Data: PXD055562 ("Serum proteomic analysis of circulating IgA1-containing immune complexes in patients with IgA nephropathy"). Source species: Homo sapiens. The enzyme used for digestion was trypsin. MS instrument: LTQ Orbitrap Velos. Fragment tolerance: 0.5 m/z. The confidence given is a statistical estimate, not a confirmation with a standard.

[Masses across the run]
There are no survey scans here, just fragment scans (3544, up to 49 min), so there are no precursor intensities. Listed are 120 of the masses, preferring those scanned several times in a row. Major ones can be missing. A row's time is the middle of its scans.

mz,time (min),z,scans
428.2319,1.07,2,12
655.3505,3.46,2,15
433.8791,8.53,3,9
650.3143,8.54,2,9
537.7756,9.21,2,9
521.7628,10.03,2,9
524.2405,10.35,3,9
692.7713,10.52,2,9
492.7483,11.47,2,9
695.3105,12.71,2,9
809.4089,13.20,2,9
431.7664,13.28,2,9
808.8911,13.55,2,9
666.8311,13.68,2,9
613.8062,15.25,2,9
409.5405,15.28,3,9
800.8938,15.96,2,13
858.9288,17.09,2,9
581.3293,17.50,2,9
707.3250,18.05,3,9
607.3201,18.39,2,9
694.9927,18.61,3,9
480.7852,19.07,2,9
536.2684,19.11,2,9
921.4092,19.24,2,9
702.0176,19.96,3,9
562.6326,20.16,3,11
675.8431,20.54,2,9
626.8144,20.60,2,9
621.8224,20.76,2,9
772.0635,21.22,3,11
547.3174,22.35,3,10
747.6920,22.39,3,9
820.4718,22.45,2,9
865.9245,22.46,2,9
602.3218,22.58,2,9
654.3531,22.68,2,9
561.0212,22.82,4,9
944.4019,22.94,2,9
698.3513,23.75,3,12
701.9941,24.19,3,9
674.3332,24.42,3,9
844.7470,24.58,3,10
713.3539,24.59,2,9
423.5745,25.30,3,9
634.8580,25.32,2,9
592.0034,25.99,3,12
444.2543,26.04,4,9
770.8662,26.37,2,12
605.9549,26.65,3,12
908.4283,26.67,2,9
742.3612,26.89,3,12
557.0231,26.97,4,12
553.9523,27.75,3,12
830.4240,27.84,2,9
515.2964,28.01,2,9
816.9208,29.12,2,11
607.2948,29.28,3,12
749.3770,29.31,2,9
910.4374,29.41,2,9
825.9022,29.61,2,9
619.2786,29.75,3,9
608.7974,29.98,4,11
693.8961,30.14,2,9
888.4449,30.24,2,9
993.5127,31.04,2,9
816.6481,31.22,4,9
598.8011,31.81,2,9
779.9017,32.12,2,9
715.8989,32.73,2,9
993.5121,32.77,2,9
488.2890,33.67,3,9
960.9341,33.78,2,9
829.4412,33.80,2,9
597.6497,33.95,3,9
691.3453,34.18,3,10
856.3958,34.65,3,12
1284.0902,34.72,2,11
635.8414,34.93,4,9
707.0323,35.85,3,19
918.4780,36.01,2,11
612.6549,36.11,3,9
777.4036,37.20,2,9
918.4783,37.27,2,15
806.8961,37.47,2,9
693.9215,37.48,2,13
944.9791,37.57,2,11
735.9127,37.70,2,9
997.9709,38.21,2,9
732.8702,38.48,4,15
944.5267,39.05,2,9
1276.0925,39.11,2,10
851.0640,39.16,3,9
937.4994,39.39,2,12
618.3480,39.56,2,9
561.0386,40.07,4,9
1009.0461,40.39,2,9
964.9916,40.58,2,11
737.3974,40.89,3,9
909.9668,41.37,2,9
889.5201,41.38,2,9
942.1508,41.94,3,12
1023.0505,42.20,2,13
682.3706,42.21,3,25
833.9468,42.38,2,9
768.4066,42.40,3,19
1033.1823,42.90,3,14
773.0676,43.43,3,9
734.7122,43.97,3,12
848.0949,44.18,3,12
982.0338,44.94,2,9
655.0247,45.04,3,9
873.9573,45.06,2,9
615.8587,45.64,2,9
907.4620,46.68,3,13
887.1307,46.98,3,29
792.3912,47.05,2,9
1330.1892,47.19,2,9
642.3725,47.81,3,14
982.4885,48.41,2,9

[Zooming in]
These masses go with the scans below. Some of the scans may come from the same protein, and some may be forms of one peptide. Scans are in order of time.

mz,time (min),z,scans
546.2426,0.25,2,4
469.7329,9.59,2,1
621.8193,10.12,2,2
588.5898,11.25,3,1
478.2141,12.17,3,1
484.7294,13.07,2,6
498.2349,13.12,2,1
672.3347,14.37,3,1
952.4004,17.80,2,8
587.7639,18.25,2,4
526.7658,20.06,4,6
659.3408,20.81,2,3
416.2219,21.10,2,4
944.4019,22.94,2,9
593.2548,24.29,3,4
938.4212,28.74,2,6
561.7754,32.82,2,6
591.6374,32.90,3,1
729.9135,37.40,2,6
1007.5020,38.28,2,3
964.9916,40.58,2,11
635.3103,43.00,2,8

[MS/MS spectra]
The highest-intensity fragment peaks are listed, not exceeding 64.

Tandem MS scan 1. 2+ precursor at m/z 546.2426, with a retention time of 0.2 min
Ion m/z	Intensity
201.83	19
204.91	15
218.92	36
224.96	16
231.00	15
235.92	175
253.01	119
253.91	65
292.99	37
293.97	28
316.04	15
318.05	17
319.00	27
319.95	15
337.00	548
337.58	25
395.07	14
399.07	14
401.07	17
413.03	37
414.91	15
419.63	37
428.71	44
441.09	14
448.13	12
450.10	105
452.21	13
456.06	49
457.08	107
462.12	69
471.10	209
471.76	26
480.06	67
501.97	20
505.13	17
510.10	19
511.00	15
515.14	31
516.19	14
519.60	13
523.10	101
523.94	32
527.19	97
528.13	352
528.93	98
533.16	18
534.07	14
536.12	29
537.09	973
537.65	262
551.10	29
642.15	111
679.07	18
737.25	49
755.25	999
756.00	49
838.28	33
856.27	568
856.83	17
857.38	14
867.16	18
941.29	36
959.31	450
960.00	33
Best hit: SHSTQTLTCN
Match probability: 99%
Source protein: C4b-binding protein alpha chain (C4BPA, P04003)
Peak labels: b7+ (755.25); parent-H2O++ (537.09); b8+ (856.27); y3+ (337.00); b9+ (959.31); b9-H2O++ (471.10); y2+ (235.92); b6+ (642.15); y4+ (450.10); b5-H2O+ (523.10); b9++ (480.06); b7-H2O+ (737.25); b4+ (413.03); b9-H2O+ (941.29); y2-NH3+ (218.92); b8-H2O+ (838.28); b5-H2O+ iso1 (523.94); y5+ (551.10); y3-H2O+ (319.00)

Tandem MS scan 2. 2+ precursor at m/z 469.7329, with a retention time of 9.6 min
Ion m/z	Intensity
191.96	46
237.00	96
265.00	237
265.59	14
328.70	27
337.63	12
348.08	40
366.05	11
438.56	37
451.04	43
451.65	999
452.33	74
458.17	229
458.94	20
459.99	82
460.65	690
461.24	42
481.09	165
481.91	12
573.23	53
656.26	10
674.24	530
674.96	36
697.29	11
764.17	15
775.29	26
Best hit: YTTDPSVR
Match probability: 99%
Source protein: Apolipoprotein(a) (LPA, P08519)
Peak labels: parent-H2O++ (460.65); y6+ (674.24); b2+ (265.00); y4+ (458.17); b4+ (481.09); a2+ (237.00); y5+ (573.23); b3-H2O+ (348.08); y6-H2O++ (328.70); y7+ (775.29); b7+ (764.17); b4+ iso1 (481.91); b3+ (366.05); y6-H2O+ (656.26)

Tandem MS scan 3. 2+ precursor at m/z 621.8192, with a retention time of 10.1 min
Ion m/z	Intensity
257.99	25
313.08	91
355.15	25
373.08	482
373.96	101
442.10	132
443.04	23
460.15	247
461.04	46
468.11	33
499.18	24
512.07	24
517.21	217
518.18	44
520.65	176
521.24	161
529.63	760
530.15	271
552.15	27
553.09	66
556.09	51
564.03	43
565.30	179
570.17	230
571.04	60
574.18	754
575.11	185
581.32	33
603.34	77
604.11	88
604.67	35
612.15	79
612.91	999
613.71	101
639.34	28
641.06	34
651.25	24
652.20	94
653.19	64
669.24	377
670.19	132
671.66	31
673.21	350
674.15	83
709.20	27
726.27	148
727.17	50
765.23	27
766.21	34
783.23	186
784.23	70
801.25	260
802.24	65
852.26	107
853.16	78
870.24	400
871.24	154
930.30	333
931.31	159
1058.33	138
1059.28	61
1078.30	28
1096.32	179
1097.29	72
Best hit: LAQEQVGGSPEK
Match probability: 99%
Source protein: Complement C4-B (C4B, P0C0L5) (or a close relative)
Peak labels: parent-H2O++ (612.91); y10++ (529.63); y6+ (574.18); y3+ (373.08); b9+ (870.24); b6+ (669.24); y7+ (673.21); y9+ (930.30); y8+ (801.25); y4+ (460.15); b5+ (570.17); y5+ (517.21); b8+ (783.23); y6+ iso1 (575.11); b11+ (1096.32); y11++ (565.30); y10-H2O++ (520.65); y9+ iso1 (931.31); b9+ iso1 (871.24); b7+ (726.27); y10+ (1058.33); b4+ (442.10); b6+ iso1 (670.19); b9-H2O+ (852.26); y3+ iso1 (373.96); b6-NH3+ (652.20); b3+ (313.08); y7+ iso1 (674.15); b11+ iso1 (1097.29); b5-NH3+ (553.09); y8+ iso1 (802.24); y10+ iso1 (1059.28); b5+ iso1 (571.04); b7+ iso1 (727.17); y4+ iso1 (461.04); y5+ iso1 (518.18); b8-NH3+ (766.21); b11-H2O+ (1078.30); b7-NH3+ (709.20); b8-H2O+ (765.23); b5-H2O+ (552.15); y3-H2O+ (355.15); y2-H2O+ (257.99); b6-H2O+ (651.25); y5-H2O+ (499.18)

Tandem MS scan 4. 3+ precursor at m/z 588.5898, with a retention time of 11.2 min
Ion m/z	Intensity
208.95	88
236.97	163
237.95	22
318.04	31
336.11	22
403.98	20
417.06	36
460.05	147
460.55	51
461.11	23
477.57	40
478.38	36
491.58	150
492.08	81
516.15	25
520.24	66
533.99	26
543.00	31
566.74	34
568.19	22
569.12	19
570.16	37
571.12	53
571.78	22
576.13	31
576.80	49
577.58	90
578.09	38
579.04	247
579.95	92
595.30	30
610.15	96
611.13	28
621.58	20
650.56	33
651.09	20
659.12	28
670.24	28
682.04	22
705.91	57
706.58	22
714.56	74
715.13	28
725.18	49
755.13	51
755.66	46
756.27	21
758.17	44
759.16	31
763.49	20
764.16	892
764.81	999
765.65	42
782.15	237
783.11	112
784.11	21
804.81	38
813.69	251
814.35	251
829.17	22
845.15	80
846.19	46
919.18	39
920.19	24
Best hit: HVVQDCYHGDGQSYR
Match probability: 99%
Source protein: Apolipoprotein(a) (LPA, P08519)
Peak labels: y13++ (764.81); y14++ (813.69); b5+ (579.04); y7+ (782.15); b2+ (236.97); b8++ (491.58); y8++ (460.05); y7+ iso1 (783.11); y5+ (610.15); b5+ iso1 (579.95); b10++ (577.58); a2+ (208.95); b7+ (845.15); y6+ (725.18); b7+ iso1 (846.19); y8+ (919.18); y11++ (650.56); b3-H2O+ (318.04); y5+ iso1 (611.13); b12++ (670.24); y8+ iso1 (920.19); b3+ (336.11)

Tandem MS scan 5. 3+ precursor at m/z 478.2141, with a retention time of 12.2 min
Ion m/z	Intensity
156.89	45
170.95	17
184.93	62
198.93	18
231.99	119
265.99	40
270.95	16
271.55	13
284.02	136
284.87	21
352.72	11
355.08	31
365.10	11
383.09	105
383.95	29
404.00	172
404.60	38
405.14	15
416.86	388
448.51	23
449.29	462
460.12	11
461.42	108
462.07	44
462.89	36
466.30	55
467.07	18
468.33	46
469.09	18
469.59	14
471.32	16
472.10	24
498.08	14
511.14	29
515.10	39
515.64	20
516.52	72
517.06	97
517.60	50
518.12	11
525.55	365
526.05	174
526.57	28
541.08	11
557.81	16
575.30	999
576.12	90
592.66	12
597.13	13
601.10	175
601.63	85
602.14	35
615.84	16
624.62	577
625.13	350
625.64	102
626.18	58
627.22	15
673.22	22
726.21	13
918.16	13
Best hit: SPVVQDCYHGDGR
Match probability: 99%
Source protein: Apolipoprotein(a) (LPA, P08519)
Peak labels: y10++ (575.30); y11++ (624.62); y12+++ (449.29); y11+++ (416.86); y9++ (525.55); b11++ (601.10); y4+ or y7++ (404.00); b3+ (284.02); y2+ (231.99); y8++ (461.42); b4+ (383.09); y9-NH3++ or y9-H2O++ (517.06); b2+ (184.93); b3-H2O+ (265.99); b9++ (515.10); a4+ (355.08); b4+ iso1 (383.95); b5+ (511.14); parent-H2O+++ (472.10); y12++ (673.22)

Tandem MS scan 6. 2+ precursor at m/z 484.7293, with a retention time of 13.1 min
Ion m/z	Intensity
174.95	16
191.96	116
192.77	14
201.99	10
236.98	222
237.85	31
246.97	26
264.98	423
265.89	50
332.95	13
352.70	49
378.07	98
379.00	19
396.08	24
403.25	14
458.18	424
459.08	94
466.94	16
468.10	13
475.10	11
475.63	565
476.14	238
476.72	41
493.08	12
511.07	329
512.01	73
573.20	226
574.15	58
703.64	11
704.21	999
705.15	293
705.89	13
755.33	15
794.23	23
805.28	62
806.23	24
Best hit: YTMDPSVR
Match probability: 99%
Source protein: Apolipoprotein(a) (LPA, P08519)
Peak labels: y6+ (704.21); parent-H2O++ (475.63); y4+ (458.18); b2+ (264.98); b4+ (511.07); y6+ iso1 (705.15); y5+ (573.20); a2+ (236.98); b3-H2O+ (378.07); y4+ iso1 (459.08); b4+ iso1 (512.01); y7+ (805.28); y5+ iso1 (574.15); y6++ (352.70); b2-H2O+ (246.97); y7+ iso1 (806.23); b3+ (396.08); b7+ (794.23); b3-H2O+ iso1 (379.00); b4-H2O+ (493.08)

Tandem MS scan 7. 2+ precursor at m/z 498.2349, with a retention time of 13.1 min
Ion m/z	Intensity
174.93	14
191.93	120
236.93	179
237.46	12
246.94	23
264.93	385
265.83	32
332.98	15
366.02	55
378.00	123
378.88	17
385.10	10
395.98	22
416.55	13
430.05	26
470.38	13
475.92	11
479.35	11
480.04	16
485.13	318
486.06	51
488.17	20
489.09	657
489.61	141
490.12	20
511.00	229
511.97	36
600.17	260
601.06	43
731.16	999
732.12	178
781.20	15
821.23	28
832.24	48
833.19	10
Best hit: YTMDPNVR
Match probability: 99%
Source protein: Apolipoprotein(a) (LPA, P08519)
Peak labels: y6+ (731.16); parent-H2O++ (489.09); b2+ (264.93); y4+ (485.13); y5+ (600.17); b4+ (511.00); a2+ (236.93); y6+ iso1 (732.12); b3-H2O+ (378.00); y6++ (366.02); y4+ iso1 (486.06); y7+ (832.24); y5+ iso1 (601.06); b4+ iso1 (511.97); b7+ (821.23); b2-H2O+ (246.94); b3+ (395.98); b3-H2O+ iso1 (378.88); y1+ (174.93); y7+ iso1 (833.19)

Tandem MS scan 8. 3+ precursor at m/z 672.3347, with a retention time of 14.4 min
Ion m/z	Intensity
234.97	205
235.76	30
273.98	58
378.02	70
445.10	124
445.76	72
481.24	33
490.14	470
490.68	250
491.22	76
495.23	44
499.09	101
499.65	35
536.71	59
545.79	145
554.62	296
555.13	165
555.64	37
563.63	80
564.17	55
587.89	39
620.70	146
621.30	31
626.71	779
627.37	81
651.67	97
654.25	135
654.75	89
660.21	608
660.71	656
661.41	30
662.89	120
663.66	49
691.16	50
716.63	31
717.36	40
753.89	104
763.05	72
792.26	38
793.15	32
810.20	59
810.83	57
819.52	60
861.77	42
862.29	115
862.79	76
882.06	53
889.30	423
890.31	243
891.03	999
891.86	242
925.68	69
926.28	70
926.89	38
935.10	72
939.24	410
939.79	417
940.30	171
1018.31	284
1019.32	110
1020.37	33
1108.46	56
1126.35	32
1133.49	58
Best hit: HPGYKPTTDEPTTVICQK
Match probability: 99%
Source protein: C4b-binding protein alpha chain (C4BPA, P04003)
Peak labels: y16++ (891.03); y17+++ (626.71); b9-H2O++ (490.14); y8+ (889.30); y17++ (939.79); b10-H2O++ (554.62); y9+ (1018.31); y8+ iso1 (890.31); b2+ (234.97); b12-NH3++ or b12-H2O++ (654.25); y8++ (445.10); b12++ (662.89); y9+ iso1 (1019.32); b14-H2O++ (753.89); b9++ (499.09); b10++ (563.63); b17++ (935.10); y3+ (378.02); b15++ (819.52); b3-H2O+ (273.98); y10+ (1133.49); b10-H2O+ (1108.46); y6+ (691.16); y7+ (792.26); b10+ (1126.35); y13++ (716.63)

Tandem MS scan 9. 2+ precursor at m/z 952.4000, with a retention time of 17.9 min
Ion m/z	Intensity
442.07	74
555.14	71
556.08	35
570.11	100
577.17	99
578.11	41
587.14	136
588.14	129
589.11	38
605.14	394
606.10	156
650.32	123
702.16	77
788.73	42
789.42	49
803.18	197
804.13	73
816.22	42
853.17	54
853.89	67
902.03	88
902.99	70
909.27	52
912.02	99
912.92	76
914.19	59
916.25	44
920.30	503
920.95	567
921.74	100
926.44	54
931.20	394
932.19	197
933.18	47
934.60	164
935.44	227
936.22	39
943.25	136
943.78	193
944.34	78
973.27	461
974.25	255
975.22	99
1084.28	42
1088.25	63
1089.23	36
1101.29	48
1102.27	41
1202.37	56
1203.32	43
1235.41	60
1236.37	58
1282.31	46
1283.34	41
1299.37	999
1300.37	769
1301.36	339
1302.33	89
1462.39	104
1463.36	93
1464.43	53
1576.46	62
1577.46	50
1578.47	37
Best hit: TPENYPNDGLTM[+15.9949]NYCR
Match probability: 99%
Source protein: Apolipoprotein(a) (LPA, P08519)
Peak labels: y11+ (1299.37); y11+ iso1 (1300.37); y8+ (973.27); b5+ (605.14); b8+ (931.20); y8+ iso1 (974.25); b8+ iso1 (932.19); y6+ (803.18); b5+ iso1 (606.10); parent-H2O++ (943.25); b5-H2O+ (587.14); y11++ (650.32); y12+ (1462.39); a5+ (577.17); y12+ iso1 (1463.36); y15++ (902.03); b4+ (442.07); y6+ iso1 (804.13); y4+ (555.14); y9+ (1088.25); y13+ (1576.46); b8-NH3+ (914.19); y14++ (853.17); y13+ iso1 (1577.46); b10+ (1101.29); y11-NH3+ (1282.31); y7+ (916.25); b10-NH3+ (1084.28); y13++ (788.73); b7+ (816.22); y11-NH3+ iso1 (1283.34); b10+ iso1 (1102.27); y9+ iso1 (1089.23); y4+ iso1 (556.08)

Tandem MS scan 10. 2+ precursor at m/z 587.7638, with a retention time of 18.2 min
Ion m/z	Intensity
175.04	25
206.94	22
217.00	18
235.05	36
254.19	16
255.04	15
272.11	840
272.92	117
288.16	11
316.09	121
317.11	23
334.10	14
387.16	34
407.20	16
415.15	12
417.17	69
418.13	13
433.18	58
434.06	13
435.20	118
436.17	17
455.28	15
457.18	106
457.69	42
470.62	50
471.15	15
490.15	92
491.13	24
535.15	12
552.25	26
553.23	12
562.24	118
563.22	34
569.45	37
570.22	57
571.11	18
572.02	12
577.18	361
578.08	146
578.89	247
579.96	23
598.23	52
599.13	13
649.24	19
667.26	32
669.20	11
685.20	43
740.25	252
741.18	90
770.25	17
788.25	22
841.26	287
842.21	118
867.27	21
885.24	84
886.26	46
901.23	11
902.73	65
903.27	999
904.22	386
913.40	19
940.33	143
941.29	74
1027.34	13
Best hit: FSVTYSCDPR
Match probability: 99%
Source protein: C4b-binding protein alpha chain (C4BPA, P04003)
Peak labels: b8+ (903.27); y2+ (272.11); b8+ iso1 (904.22); y5+ (577.18); y7+ (841.26); y6+ (740.25); parent-H2O++ (578.89); y5+ iso1 (578.08); y8+ (940.33); b3-H2O+ (316.09); b4+ (435.20); y7+ iso1 (842.21); y4+ (490.15); y6+ iso1 (741.18); b8-H2O+ (885.24); y8+ iso1 (941.29); b4-H2O+ (417.17); a5+ (570.22); b5+ (598.23); y8++ (470.62); b8-H2O+ iso1 (886.26); b6+ (685.20); b2+ (235.05); y3+ (387.16); b6-H2O+ (667.26); y1+ (175.04); y4+ iso1 (491.13); a2+ (206.94); b7+ (788.25); b4+ iso1 (436.17); b4-H2O+ iso1 (418.13); b5+ iso1 (599.13)

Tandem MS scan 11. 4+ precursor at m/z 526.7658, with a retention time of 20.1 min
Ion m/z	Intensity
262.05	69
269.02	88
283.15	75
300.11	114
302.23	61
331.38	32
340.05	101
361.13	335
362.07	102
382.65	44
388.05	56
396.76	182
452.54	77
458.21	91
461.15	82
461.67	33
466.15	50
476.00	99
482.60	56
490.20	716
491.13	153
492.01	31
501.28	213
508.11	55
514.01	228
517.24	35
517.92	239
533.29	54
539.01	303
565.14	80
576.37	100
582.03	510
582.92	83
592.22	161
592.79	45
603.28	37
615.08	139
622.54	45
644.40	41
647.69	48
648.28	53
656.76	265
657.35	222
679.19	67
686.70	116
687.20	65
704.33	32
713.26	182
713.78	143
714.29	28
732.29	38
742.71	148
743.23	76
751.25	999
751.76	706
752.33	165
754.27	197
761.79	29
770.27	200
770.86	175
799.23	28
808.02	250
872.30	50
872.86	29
Best hit: AHQEVNLESHVQEIEVSR
Match probability: 99%
Source protein: Apolipoprotein(a) (LPA, P08519)
Peak labels: b13++ (751.25); y4+ (490.20); b15+++ (582.03); y3+ (361.13); b14+++ (539.01); y11++ (656.76); b14++ (808.02); y13++ (770.27); y12++ (713.26); b7++ (396.76); y10++ (592.22); y4+ iso1 (491.13); b12++ (686.70); y3+ iso1 (362.07); b8++ (461.15); b5+ (565.14); y2+ (262.05); b6+ (679.19); b4+ (466.15); y6+ (732.29); y5+ (603.28)

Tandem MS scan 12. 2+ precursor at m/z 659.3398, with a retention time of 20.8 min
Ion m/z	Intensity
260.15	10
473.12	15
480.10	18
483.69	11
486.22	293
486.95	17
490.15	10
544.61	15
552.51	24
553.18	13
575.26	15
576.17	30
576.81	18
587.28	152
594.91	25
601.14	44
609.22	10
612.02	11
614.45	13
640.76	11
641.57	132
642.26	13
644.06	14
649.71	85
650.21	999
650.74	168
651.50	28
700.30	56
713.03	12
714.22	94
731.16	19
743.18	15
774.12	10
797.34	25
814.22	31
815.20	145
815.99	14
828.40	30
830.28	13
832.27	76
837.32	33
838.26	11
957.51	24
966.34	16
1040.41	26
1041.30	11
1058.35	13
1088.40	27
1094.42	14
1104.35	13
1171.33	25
Best hit: M[+15.9949]EGGGGIPLETLK
Match probability: 85%
Other possibilities: M[+15.9949]EGGGGILPETLK [10%]
Source protein: ATP synthase subunit C lysine N-methyltransferase (ATPSCKMT, Q6P4H8)
Peak labels for the first candidate: parent-H2O++ (650.21); y6+ (700.30); b7-NH3+ (601.14); b9+ (828.40); b11-H2O+ (1040.41); b12+ (1171.33); b10+ (957.51); b11-H2O+ iso1 (1041.30)

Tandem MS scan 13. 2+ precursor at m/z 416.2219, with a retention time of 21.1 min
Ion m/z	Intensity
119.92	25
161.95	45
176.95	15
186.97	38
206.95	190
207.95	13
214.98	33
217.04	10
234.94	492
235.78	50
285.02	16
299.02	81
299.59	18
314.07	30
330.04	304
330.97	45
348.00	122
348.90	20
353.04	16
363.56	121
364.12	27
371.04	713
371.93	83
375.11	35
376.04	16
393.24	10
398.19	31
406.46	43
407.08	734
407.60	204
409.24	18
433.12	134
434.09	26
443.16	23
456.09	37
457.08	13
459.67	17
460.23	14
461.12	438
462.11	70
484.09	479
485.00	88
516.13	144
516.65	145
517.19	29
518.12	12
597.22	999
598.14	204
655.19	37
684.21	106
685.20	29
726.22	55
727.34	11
Best hit: FSLLGHAS
Match probability: 99%
Source protein: C4b-binding protein alpha chain (C4BPA, P04003)
Peak labels: y6+ (597.22); parent-H2O++ (407.08); y4+ (371.04); b2+ (234.94); y5+ (484.09); b4+ (461.12); b3-H2O+ (330.04); y6+ iso1 (598.14); a2+ (206.95); a4+ (433.12); b3+ (348.00); b7++ (363.56); y7+ (684.21); y5+ iso1 (485.00); y4+ iso1 (371.93); y6++ (299.02); b4+ iso1 (462.11); b7+ (726.22); b6+ (655.19); y3+ (314.07); y7+ iso1 (685.20); b4-H2O+ (443.16); y2+ (176.95); b7+ iso1 (727.34)

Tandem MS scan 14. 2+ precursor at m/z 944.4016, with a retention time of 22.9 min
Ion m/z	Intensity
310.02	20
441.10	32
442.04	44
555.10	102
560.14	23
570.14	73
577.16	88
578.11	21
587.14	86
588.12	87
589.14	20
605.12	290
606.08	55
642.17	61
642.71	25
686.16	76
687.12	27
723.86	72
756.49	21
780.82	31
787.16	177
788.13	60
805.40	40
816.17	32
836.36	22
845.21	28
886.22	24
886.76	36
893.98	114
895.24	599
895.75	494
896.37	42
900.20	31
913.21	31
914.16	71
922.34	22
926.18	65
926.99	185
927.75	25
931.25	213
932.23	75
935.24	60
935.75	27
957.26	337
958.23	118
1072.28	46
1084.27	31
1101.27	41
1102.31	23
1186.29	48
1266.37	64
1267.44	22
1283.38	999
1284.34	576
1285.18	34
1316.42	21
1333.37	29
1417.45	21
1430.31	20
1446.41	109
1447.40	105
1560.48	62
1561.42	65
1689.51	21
Against scan 9, this peptide measures about 16.00 Da lighter. Shared peaks include scan 9's b4+, b5+, b7+, b8+, b10+ and y4+. Moved by the same mass: scan 9's y6+ to 787.16, y7+ to 900.20, y8+ to 957.26, y9+ to 1072.28, y11+ to 1283.38.
Best hit: TPENYPNDGLTMNYCR
Match probability: 99%
Source protein: Apolipoprotein(a) (LPA, P08519)
Peak labels: y11+ (1283.38); y11+ iso1 (1284.34); y8+ (957.26); b5+ (605.12); b8+ (931.25); y6+ (787.16); y8+ iso1 (958.23); y15++ (893.98); y12+ (1446.41); y4+ (555.10); a5+ (577.16); b5-NH3+ (588.12); b5-H2O+ (587.14); y5+ (686.16); b8+ iso1 (932.23); y12++ (723.86); b8-NH3+ (914.16); y13+ iso1 (1561.42); y11-NH3+ (1266.37); y13+ (1560.48); y11++ (642.17); parent-H2O++ (935.24); b5+ iso1 (606.08); y10+ (1186.29); y9+ (1072.28); b4+ (442.04); b10+ (1101.27); b7+ (816.17); y3+ (441.10); y7+ (900.20); b8-H2O+ (913.21); b10-NH3+ (1084.27); y13++ (780.82); b12+ (1333.37); y14++ (845.21); y5+ iso1 (687.12); b10+ iso1 (1102.31); y11-NH3+ iso1 (1267.44); b12-NH3+ (1316.42); y14+ (1689.51); b5-NH3+ iso1 (589.14); b13-NH3+ (1430.31); b3-H2O+ (310.02)

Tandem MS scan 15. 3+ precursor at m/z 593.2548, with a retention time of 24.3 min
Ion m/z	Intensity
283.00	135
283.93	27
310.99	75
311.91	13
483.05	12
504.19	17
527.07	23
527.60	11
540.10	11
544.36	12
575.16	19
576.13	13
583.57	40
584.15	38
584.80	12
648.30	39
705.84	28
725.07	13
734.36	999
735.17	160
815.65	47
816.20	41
Best hit: FYGDEISFSCHETSR
Match probability: 90%
Source protein: C4b-binding protein alpha chain (C4BPA, P04003)
Peak labels: y13++ (734.36); a2+ (283.00); b2+ (310.99); y14++ (815.65); y10++ (583.57); y11++ (648.30); y12++ (705.84); y9++ (527.07)

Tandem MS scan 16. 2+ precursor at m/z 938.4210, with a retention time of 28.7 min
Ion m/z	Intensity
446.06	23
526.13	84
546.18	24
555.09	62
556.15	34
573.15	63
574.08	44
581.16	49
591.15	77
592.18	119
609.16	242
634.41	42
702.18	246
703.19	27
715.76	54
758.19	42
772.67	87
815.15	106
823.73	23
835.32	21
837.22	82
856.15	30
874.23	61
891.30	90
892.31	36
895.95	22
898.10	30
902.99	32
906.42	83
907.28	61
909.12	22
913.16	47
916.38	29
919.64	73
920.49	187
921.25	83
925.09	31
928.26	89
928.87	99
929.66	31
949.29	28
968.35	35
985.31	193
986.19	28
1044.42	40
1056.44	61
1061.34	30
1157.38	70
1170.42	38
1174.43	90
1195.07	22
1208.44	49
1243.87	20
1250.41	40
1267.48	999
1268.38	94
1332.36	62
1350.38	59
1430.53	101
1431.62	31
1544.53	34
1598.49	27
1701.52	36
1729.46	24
Best hit: TTENYPNAGLIM[+15.9949]NYCR
Match probability: 99%
Source protein: Apolipoprotein(a) (LPA, P08519)
Peak labels: y11+ (1267.48); y5+ (702.18); b5+ (609.16); y8+ (985.31); b5-NH3+ (592.18); y6+ (815.15); y12+ (1430.53); y11+ iso1 (1268.38); b8+ (891.30); b11+ (1174.43); y7+ (928.26); y13++ (772.67); y14++ (837.22); b5-H2O+ (591.15); b11-NH3+ (1157.38); y4+ (555.09); y9+ (1056.44); b8-NH3+ (874.23); y12++ (715.76); a5+ (581.16); y11-NH3+ (1250.41); b10-NH3+ (1044.42); y10+ (1170.42); b8+ iso1 (892.31); b15+ (1701.52); y8-NH3+ (968.35); y13+ (1544.53); y12+ iso1 (1431.62); b10+ (1061.34); y8+ iso1 (986.19); b14+ (1598.49); y5+ iso1 (703.19); b4+ (446.06)

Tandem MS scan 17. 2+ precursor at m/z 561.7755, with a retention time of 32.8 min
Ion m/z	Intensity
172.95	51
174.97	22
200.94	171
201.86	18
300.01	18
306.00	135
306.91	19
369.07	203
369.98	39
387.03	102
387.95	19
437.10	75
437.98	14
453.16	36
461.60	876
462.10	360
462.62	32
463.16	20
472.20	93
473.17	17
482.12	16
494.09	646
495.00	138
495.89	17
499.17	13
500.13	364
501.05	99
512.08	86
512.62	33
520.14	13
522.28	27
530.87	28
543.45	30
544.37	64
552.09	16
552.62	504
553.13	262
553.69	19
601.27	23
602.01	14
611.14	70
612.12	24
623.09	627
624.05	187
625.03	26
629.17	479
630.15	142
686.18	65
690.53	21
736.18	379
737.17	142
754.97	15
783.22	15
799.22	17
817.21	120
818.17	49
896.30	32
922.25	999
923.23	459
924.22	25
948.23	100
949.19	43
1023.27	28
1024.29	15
Best hit: VTWIEGMMR
Match probability: 99%
Source protein: Apolipoprotein(a) (LPA, P08519)
Peak labels: y7+ (922.25); y7++ (461.60); y4+ (494.09); y5+ (623.09); parent-H2O++ (552.62); b5+ (629.17); y7+ iso1 (923.23); y6+ (736.18); b4+ (500.13); b3-H2O+ (369.07); y5+ iso1 (624.05); b2+ (200.94); b5+ iso1 (630.15); y6+ iso1 (737.17); y4+ iso1 (495.00); y2+ (306.00); b7+ (817.21); b3+ (387.03); b8+ (948.23); b4+ iso1 (501.05); a4+ (472.20); y8++ (512.08); y3+ (437.10); b5-H2O+ (611.14); b6+ (686.18); a2+ (172.95); b7+ iso1 (818.17); b8+ iso1 (949.19); y8+ (1023.27); b5-H2O+ iso1 (612.12); a5+ (601.27); y1+ (174.97); b3+ iso1 (387.95); b7-H2O+ (799.22); b4-H2O+ (482.12); y8+ iso1 (1024.29); y3+ iso1 (437.98)

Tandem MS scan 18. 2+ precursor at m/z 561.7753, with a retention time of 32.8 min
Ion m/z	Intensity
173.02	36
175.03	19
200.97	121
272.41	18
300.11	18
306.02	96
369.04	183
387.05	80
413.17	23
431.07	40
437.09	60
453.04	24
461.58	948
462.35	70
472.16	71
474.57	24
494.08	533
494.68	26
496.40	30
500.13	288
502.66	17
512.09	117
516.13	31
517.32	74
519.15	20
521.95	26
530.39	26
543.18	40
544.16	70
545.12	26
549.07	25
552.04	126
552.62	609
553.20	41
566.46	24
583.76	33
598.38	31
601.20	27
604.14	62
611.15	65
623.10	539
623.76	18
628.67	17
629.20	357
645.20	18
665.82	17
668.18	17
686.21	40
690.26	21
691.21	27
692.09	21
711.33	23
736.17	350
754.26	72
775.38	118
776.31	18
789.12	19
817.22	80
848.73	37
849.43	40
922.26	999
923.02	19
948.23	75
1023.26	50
The same precursor as scan 17 and at about the same time. Recurring here: scan 17's y3+, y4+, y5+, y6+, y7+, y7++, y8+ and y8++.
Best hit: VTWIEGMMR
Match probability: 99%
Source protein: Apolipoprotein(a) (LPA, P08519)
Peak labels: y7+ (922.26); y7++ (461.58); parent-H2O++ (552.62); y5+ (623.10); y4+ (494.08); b5+ (629.20); y6+ (736.17); b4+ (500.13); b3-H2O+ (369.04); b2+ (200.97); y8++ (512.09); y2+ (306.02); b3+ (387.05); b7+ (817.22); b8+ (948.23); a4+ (472.16); b5-H2O+ (611.15); y3+ (437.09); y8+ (1023.26); b6+ (686.21); a2+ (173.02); a5+ (601.20); y1+ (175.03); b6-H2O+ (668.18)

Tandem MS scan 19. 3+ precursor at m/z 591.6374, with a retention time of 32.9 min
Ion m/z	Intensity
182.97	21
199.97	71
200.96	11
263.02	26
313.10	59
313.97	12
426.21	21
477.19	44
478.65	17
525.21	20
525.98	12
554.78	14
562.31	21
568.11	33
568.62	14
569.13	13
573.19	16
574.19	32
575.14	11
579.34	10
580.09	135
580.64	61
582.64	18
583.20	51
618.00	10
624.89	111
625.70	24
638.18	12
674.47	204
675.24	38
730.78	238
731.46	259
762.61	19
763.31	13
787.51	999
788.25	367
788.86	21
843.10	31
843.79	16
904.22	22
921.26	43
Best hit: AQLLVIENEVCNHYK
Match probability: 90%
Source protein: Apolipoprotein(a) (LPA, P08519)
Peak labels: y13++ (787.51); y12++ (730.78); y11++ (674.47); y10++ (624.89); b2+ (199.97); b3+ (313.10); b4+ (426.21); b2-NH3+ (182.97); b5+ (525.21)

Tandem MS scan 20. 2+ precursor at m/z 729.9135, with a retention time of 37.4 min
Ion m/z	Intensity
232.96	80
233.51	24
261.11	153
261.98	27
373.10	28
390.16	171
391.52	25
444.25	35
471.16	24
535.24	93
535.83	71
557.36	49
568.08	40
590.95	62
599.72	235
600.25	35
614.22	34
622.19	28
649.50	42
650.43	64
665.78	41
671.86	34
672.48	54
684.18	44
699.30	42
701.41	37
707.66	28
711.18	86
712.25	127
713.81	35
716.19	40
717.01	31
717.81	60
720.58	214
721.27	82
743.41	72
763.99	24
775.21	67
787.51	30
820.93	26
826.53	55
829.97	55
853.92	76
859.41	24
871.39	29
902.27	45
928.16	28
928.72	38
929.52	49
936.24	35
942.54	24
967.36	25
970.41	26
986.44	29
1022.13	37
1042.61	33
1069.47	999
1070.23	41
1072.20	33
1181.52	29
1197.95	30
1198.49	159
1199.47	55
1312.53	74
Best hit: FLEPTQADIALLK
Match probability: 99%
Source protein: Apolipoprotein(a) (LPA, P08519)
Peak labels: y10+ (1069.47); y11++ (599.72); parent-H2O++ (720.58); b3+ (390.16); y11+ (1198.49); b2+ (261.11); y10++ (535.24); a2+ (232.96); b12+ (1312.53); y7+ (743.41); y6+ (672.48); y5+ (557.36); b8+ (902.27); b6-NH3+ (699.30); b6+ (716.19); y4+ (444.25); b7+ (787.51); y8+ (871.39)

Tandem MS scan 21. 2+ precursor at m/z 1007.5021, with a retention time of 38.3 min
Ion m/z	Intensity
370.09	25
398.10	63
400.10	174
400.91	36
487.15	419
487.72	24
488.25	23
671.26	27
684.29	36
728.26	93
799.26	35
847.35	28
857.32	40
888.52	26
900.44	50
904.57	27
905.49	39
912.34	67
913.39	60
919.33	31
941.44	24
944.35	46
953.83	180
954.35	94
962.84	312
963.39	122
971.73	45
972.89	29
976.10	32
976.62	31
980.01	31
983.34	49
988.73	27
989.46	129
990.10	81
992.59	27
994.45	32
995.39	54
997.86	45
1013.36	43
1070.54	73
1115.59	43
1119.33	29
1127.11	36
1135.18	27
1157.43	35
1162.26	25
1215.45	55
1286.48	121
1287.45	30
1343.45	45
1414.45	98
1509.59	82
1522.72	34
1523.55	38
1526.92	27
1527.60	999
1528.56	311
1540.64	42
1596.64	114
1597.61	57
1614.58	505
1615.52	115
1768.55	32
Best hit: VTASDPLDTLGSEGALSPGGVA
Match probability: 99%
Source protein: Complement C4-B (C4B, P0C0L5) (or a close relative)
Peak labels: b16+ (1527.60); b17+ (1614.58); y6+ (487.15); b16+ iso1 (1528.56); y5+ (400.10); b13+ (1286.48); b17+ iso1 (1615.52); b17-H2O+ (1596.64); b15+ (1414.45); y9+ (728.26); b16-H2O+ (1509.59); b11+ (1070.54); b17-H2O+ iso1 (1597.61); y14+ (1215.45); b10-H2O+ (995.39); b9+ (900.44); y12-H2O+ (983.34); y11+ (944.35); b14+ (1343.45); b10+ (1013.36); y17+ (1540.64); y10+ (857.32); y5+ iso1 (400.91); b7+ (684.29); b12+ (1157.43); b8+ (799.26); y17-H2O+ (1522.72); b13+ iso1 (1287.45); y8+ (671.26)

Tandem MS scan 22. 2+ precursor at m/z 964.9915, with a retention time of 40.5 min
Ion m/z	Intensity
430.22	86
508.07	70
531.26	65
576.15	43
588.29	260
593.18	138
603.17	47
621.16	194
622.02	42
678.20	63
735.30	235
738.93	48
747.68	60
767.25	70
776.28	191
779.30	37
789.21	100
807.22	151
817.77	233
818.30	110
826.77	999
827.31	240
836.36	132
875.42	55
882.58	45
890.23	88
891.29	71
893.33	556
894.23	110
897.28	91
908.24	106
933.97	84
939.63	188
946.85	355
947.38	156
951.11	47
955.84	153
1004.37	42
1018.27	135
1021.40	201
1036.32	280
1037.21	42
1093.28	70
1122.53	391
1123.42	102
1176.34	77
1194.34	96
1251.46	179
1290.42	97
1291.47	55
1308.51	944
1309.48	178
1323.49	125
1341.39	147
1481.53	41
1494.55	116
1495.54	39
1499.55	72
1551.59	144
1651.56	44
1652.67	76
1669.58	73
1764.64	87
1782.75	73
Best hit: YITGWGETQGTFGTGLLK
Match probability: 99%
Source protein: Apolipoprotein(a) (LPA, P08519)
Peak labels: y16++ (826.77); y13+ (1308.51); y9+ (893.33); y11+ (1122.53); b9+ (1036.32); y6+ (588.29); y7+ (735.30); y16-H2O++ (817.77); y10+ (1021.40); b5+ (621.16); y15++ (776.28); y12+ (1251.46); y13+ iso1 (1309.48); parent-H2O++ (955.84); b7+ (807.22); b12+ (1341.39); y15+ (1551.59); a5+ (593.18); b9-H2O+ (1018.27); y8+ (836.36); b12-H2O+ (1323.49); y14+ (1494.55); y9+ iso1 (894.23); y8-H2O+ (818.30); b8+ (908.24); y11+ iso1 (1123.42); b7-H2O+ (789.21); b11+ (1194.34); b8-H2O+ (890.23); b17-H2O+ (1764.64); y4+ (430.22); b11-H2O+ (1176.34); b17+ (1782.75); b16+ (1669.58); b14+ (1499.55); b10+ (1093.28); y15-H2O++ (767.25); y5+ (531.26); b6+ (678.20); y14++ (747.68); y9-H2O+ (875.42); y14-H2O++ (738.93); b5-H2O+ (603.17); b16-H2O+ (1651.56); b9+ iso1 (1037.21); y10-NH3+ (1004.37); b5+ iso1 (622.02); b14-H2O+ (1481.53); y14+ iso1 (1495.54); a7+ (779.30)

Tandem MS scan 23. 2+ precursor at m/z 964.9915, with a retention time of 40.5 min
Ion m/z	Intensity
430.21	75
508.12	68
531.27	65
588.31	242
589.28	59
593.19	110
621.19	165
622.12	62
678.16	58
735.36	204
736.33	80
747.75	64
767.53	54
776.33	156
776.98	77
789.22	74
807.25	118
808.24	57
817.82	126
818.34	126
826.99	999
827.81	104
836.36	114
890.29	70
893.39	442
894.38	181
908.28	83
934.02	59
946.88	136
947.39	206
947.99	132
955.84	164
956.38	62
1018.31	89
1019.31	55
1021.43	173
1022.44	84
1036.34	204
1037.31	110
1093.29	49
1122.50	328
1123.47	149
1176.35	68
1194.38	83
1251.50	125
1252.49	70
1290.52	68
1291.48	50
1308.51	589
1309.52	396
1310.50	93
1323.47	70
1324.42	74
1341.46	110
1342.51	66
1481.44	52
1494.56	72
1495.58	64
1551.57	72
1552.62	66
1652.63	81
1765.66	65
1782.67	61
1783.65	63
The same precursor as scan 22 and at about the same time. Shared peaks include scan 22's y11+, y12+, y13+, y14+, y14++, y15+, y15++ and y16++.
Best hit: YITGWGETQGTFGTGLLK
Match probability: 99%
Source protein: Apolipoprotein(a) (LPA, P08519)
Peak labels: y16++ (826.99); y13+ (1308.51); y9+ (893.39); y13+ iso1 (1309.52); y11+ (1122.50); y6+ (588.31); b9+ (1036.34); y7+ (735.36); y9+ iso1 (894.38); y10+ (1021.43); b5+ (621.19); parent-H2O++ (955.84); y15++ (776.33); y11+ iso1 (1123.47); y8-H2O+ (818.34); y16-H2O++ (817.82); y12+ (1251.50); b7+ (807.25); y8+ (836.36); b9+ iso1 (1037.31); a5+ (593.19); b12+ (1341.46); b9-H2O+ (1018.31); y10+ iso1 (1022.44); b8+ (908.28); b11+ (1194.38); y16+ or b16-NH3+ (1652.63); y7+ iso1 (736.33); y4+ (430.21); b12-NH3+ (1324.42); b7-H2O+ (789.22); y14+ (1494.56); y15+ (1551.57); y12+ iso1 (1252.49); b8-H2O+ (890.29); b12-H2O+ (1323.47); y13-H2O+ (1290.52); b11-H2O+ (1176.35); b12+ iso1 (1342.51); y15+ iso1 (1552.62); y5+ (531.27); y14+ iso1 (1495.58); y14++ (747.75); b17+ iso1 (1783.65); b5+ iso1 (622.12); b17+ (1782.67); y6+ iso1 (589.28); b6+ (678.16); b7+ iso1 (808.24); b14-H2O+ (1481.44); b10+ (1093.29)

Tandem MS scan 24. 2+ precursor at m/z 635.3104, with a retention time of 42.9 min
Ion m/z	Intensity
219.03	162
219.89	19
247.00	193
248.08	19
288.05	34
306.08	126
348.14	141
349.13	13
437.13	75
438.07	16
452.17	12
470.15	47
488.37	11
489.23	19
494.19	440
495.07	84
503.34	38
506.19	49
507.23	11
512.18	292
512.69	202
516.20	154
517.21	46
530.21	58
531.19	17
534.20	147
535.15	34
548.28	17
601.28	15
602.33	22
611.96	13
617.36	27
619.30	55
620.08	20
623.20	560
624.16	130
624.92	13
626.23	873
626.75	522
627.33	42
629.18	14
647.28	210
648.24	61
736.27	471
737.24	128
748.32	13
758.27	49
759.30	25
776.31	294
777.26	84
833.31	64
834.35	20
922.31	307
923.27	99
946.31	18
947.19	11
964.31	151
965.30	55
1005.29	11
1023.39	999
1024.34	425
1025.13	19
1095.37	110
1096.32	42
Against scan 17, the neutral mass is about 147.07 Da heavier. Recurring here: that scan's y2+, y3+, y4+, y5+, y6+, y7+, y8+ and y8++. Moved by the same mass: scan 17's b2+ to 348.14 (b3+ here), b3+ to 534.20 (b4+ here), b4+ to 647.28 (b5+ here), b5+ to 776.31 (b6+ here), b6+ to 833.31 (b7+ here).
Best hit: FVTWIEGMMR
Match probability: 99%
Source protein: Apolipoprotein(a) (LPA, P08519)
Peak labels: y8+ (1023.39); parent-H2O++ (626.23); y5+ (623.20); y6+ (736.27); y4+ (494.19); y8+ iso1 (1024.34); y7+ (922.31); b6+ (776.31); y8++ (512.18); b5+ (647.28); b2+ (247.00); a2+ (219.03); b4-H2O+ (516.20); b8+ (964.31); b4+ (534.20); b3+ (348.14); y5+ iso1 (624.16); y6+ iso1 (737.24); y2+ (306.08); b9+ (1095.37); y7+ iso1 (923.27); y4+ iso1 (495.07); b6+ iso1 (777.26); y3+ (437.13); b7+ (833.31); b5+ iso1 (648.24); a5+ (619.30); b8+ iso1 (965.30); b6-H2O+ (758.27); a4+ (506.19); b9+ iso1 (1096.32); y8-H2O++ (503.34); y2-H2O+ (288.05); b4+ iso1 (535.15); b7+ iso1 (834.35); y3+ iso1 (438.07)

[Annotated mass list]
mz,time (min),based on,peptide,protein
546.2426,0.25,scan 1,SHSTQTLTCN,C4BPA
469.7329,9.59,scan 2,YTTDPSVR,LPA
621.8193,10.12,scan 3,LAQEQVGGSPEK,C4B (or a close relative)
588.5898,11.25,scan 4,HVVQDCYHGDGQSYR,LPA
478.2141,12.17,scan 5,SPVVQDCYHGDGR,LPA
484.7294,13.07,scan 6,YTMDPSVR,LPA
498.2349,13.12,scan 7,YTMDPNVR,LPA
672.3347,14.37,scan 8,HPGYKPTTDEPTTVICQK,C4BPA
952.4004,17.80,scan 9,TPENYPNDGLTM[+15.9949]NYCR,LPA
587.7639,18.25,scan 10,FSVTYSCDPR,C4BPA
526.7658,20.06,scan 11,AHQEVNLESHVQEIEVSR,LPA
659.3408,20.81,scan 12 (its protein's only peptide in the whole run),M[+15.9949]EGGGGIPLETLK,ATPSCKMT (rests on one peptide)
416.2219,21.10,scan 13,FSLLGHAS,C4BPA
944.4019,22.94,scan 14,TPENYPNDGLTMNYCR,LPA
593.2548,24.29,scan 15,FYGDEISFSCHETSR,C4BPA
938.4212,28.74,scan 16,TTENYPNAGLIM[+15.9949]NYCR,LPA
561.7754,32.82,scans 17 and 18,VTWIEGMMR,LPA
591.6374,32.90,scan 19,AQLLVIENEVCNHYK,LPA
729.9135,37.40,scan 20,FLEPTQADIALLK,LPA
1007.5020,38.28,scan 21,VTASDPLDTLGSEGALSPGGVA,C4B (or a close relative)
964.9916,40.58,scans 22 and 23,YITGWGETQGTFGTGLLK,LPA
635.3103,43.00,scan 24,FVTWIEGMMR,LPA

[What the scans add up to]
- Scans 1, 8, 10, 13 and 15: 5 peptides of C4b-binding protein alpha chain (C4BPA, P04003). These scans cover residues 88-97, 197-214, 333-350 and 390-404 of its 597 residues.
- Scans 2, 4, 5, 6, 7, 9, 11, 14, 16, 17, 18, 19, 20, 22, 23 and 24: 13 peptides of Apolipoprotein(a) (LPA, P08519). These scans cover residues 23-37, 63-78, 1001-1008, 1115-1122, 1229-1236, 1496-1508, 1651-1666, 1878-1895, 1897-1909, 1939-1956, 1958-1972 and 2029-2038 of its 2040 residues.
- Scans 3 and 21: 2 peptides of Complement C4-B (C4B, P0C0L5). These scans cover residues 980-1001 and 1088-1099 of its 1744 residues. Each could also come from a close relative.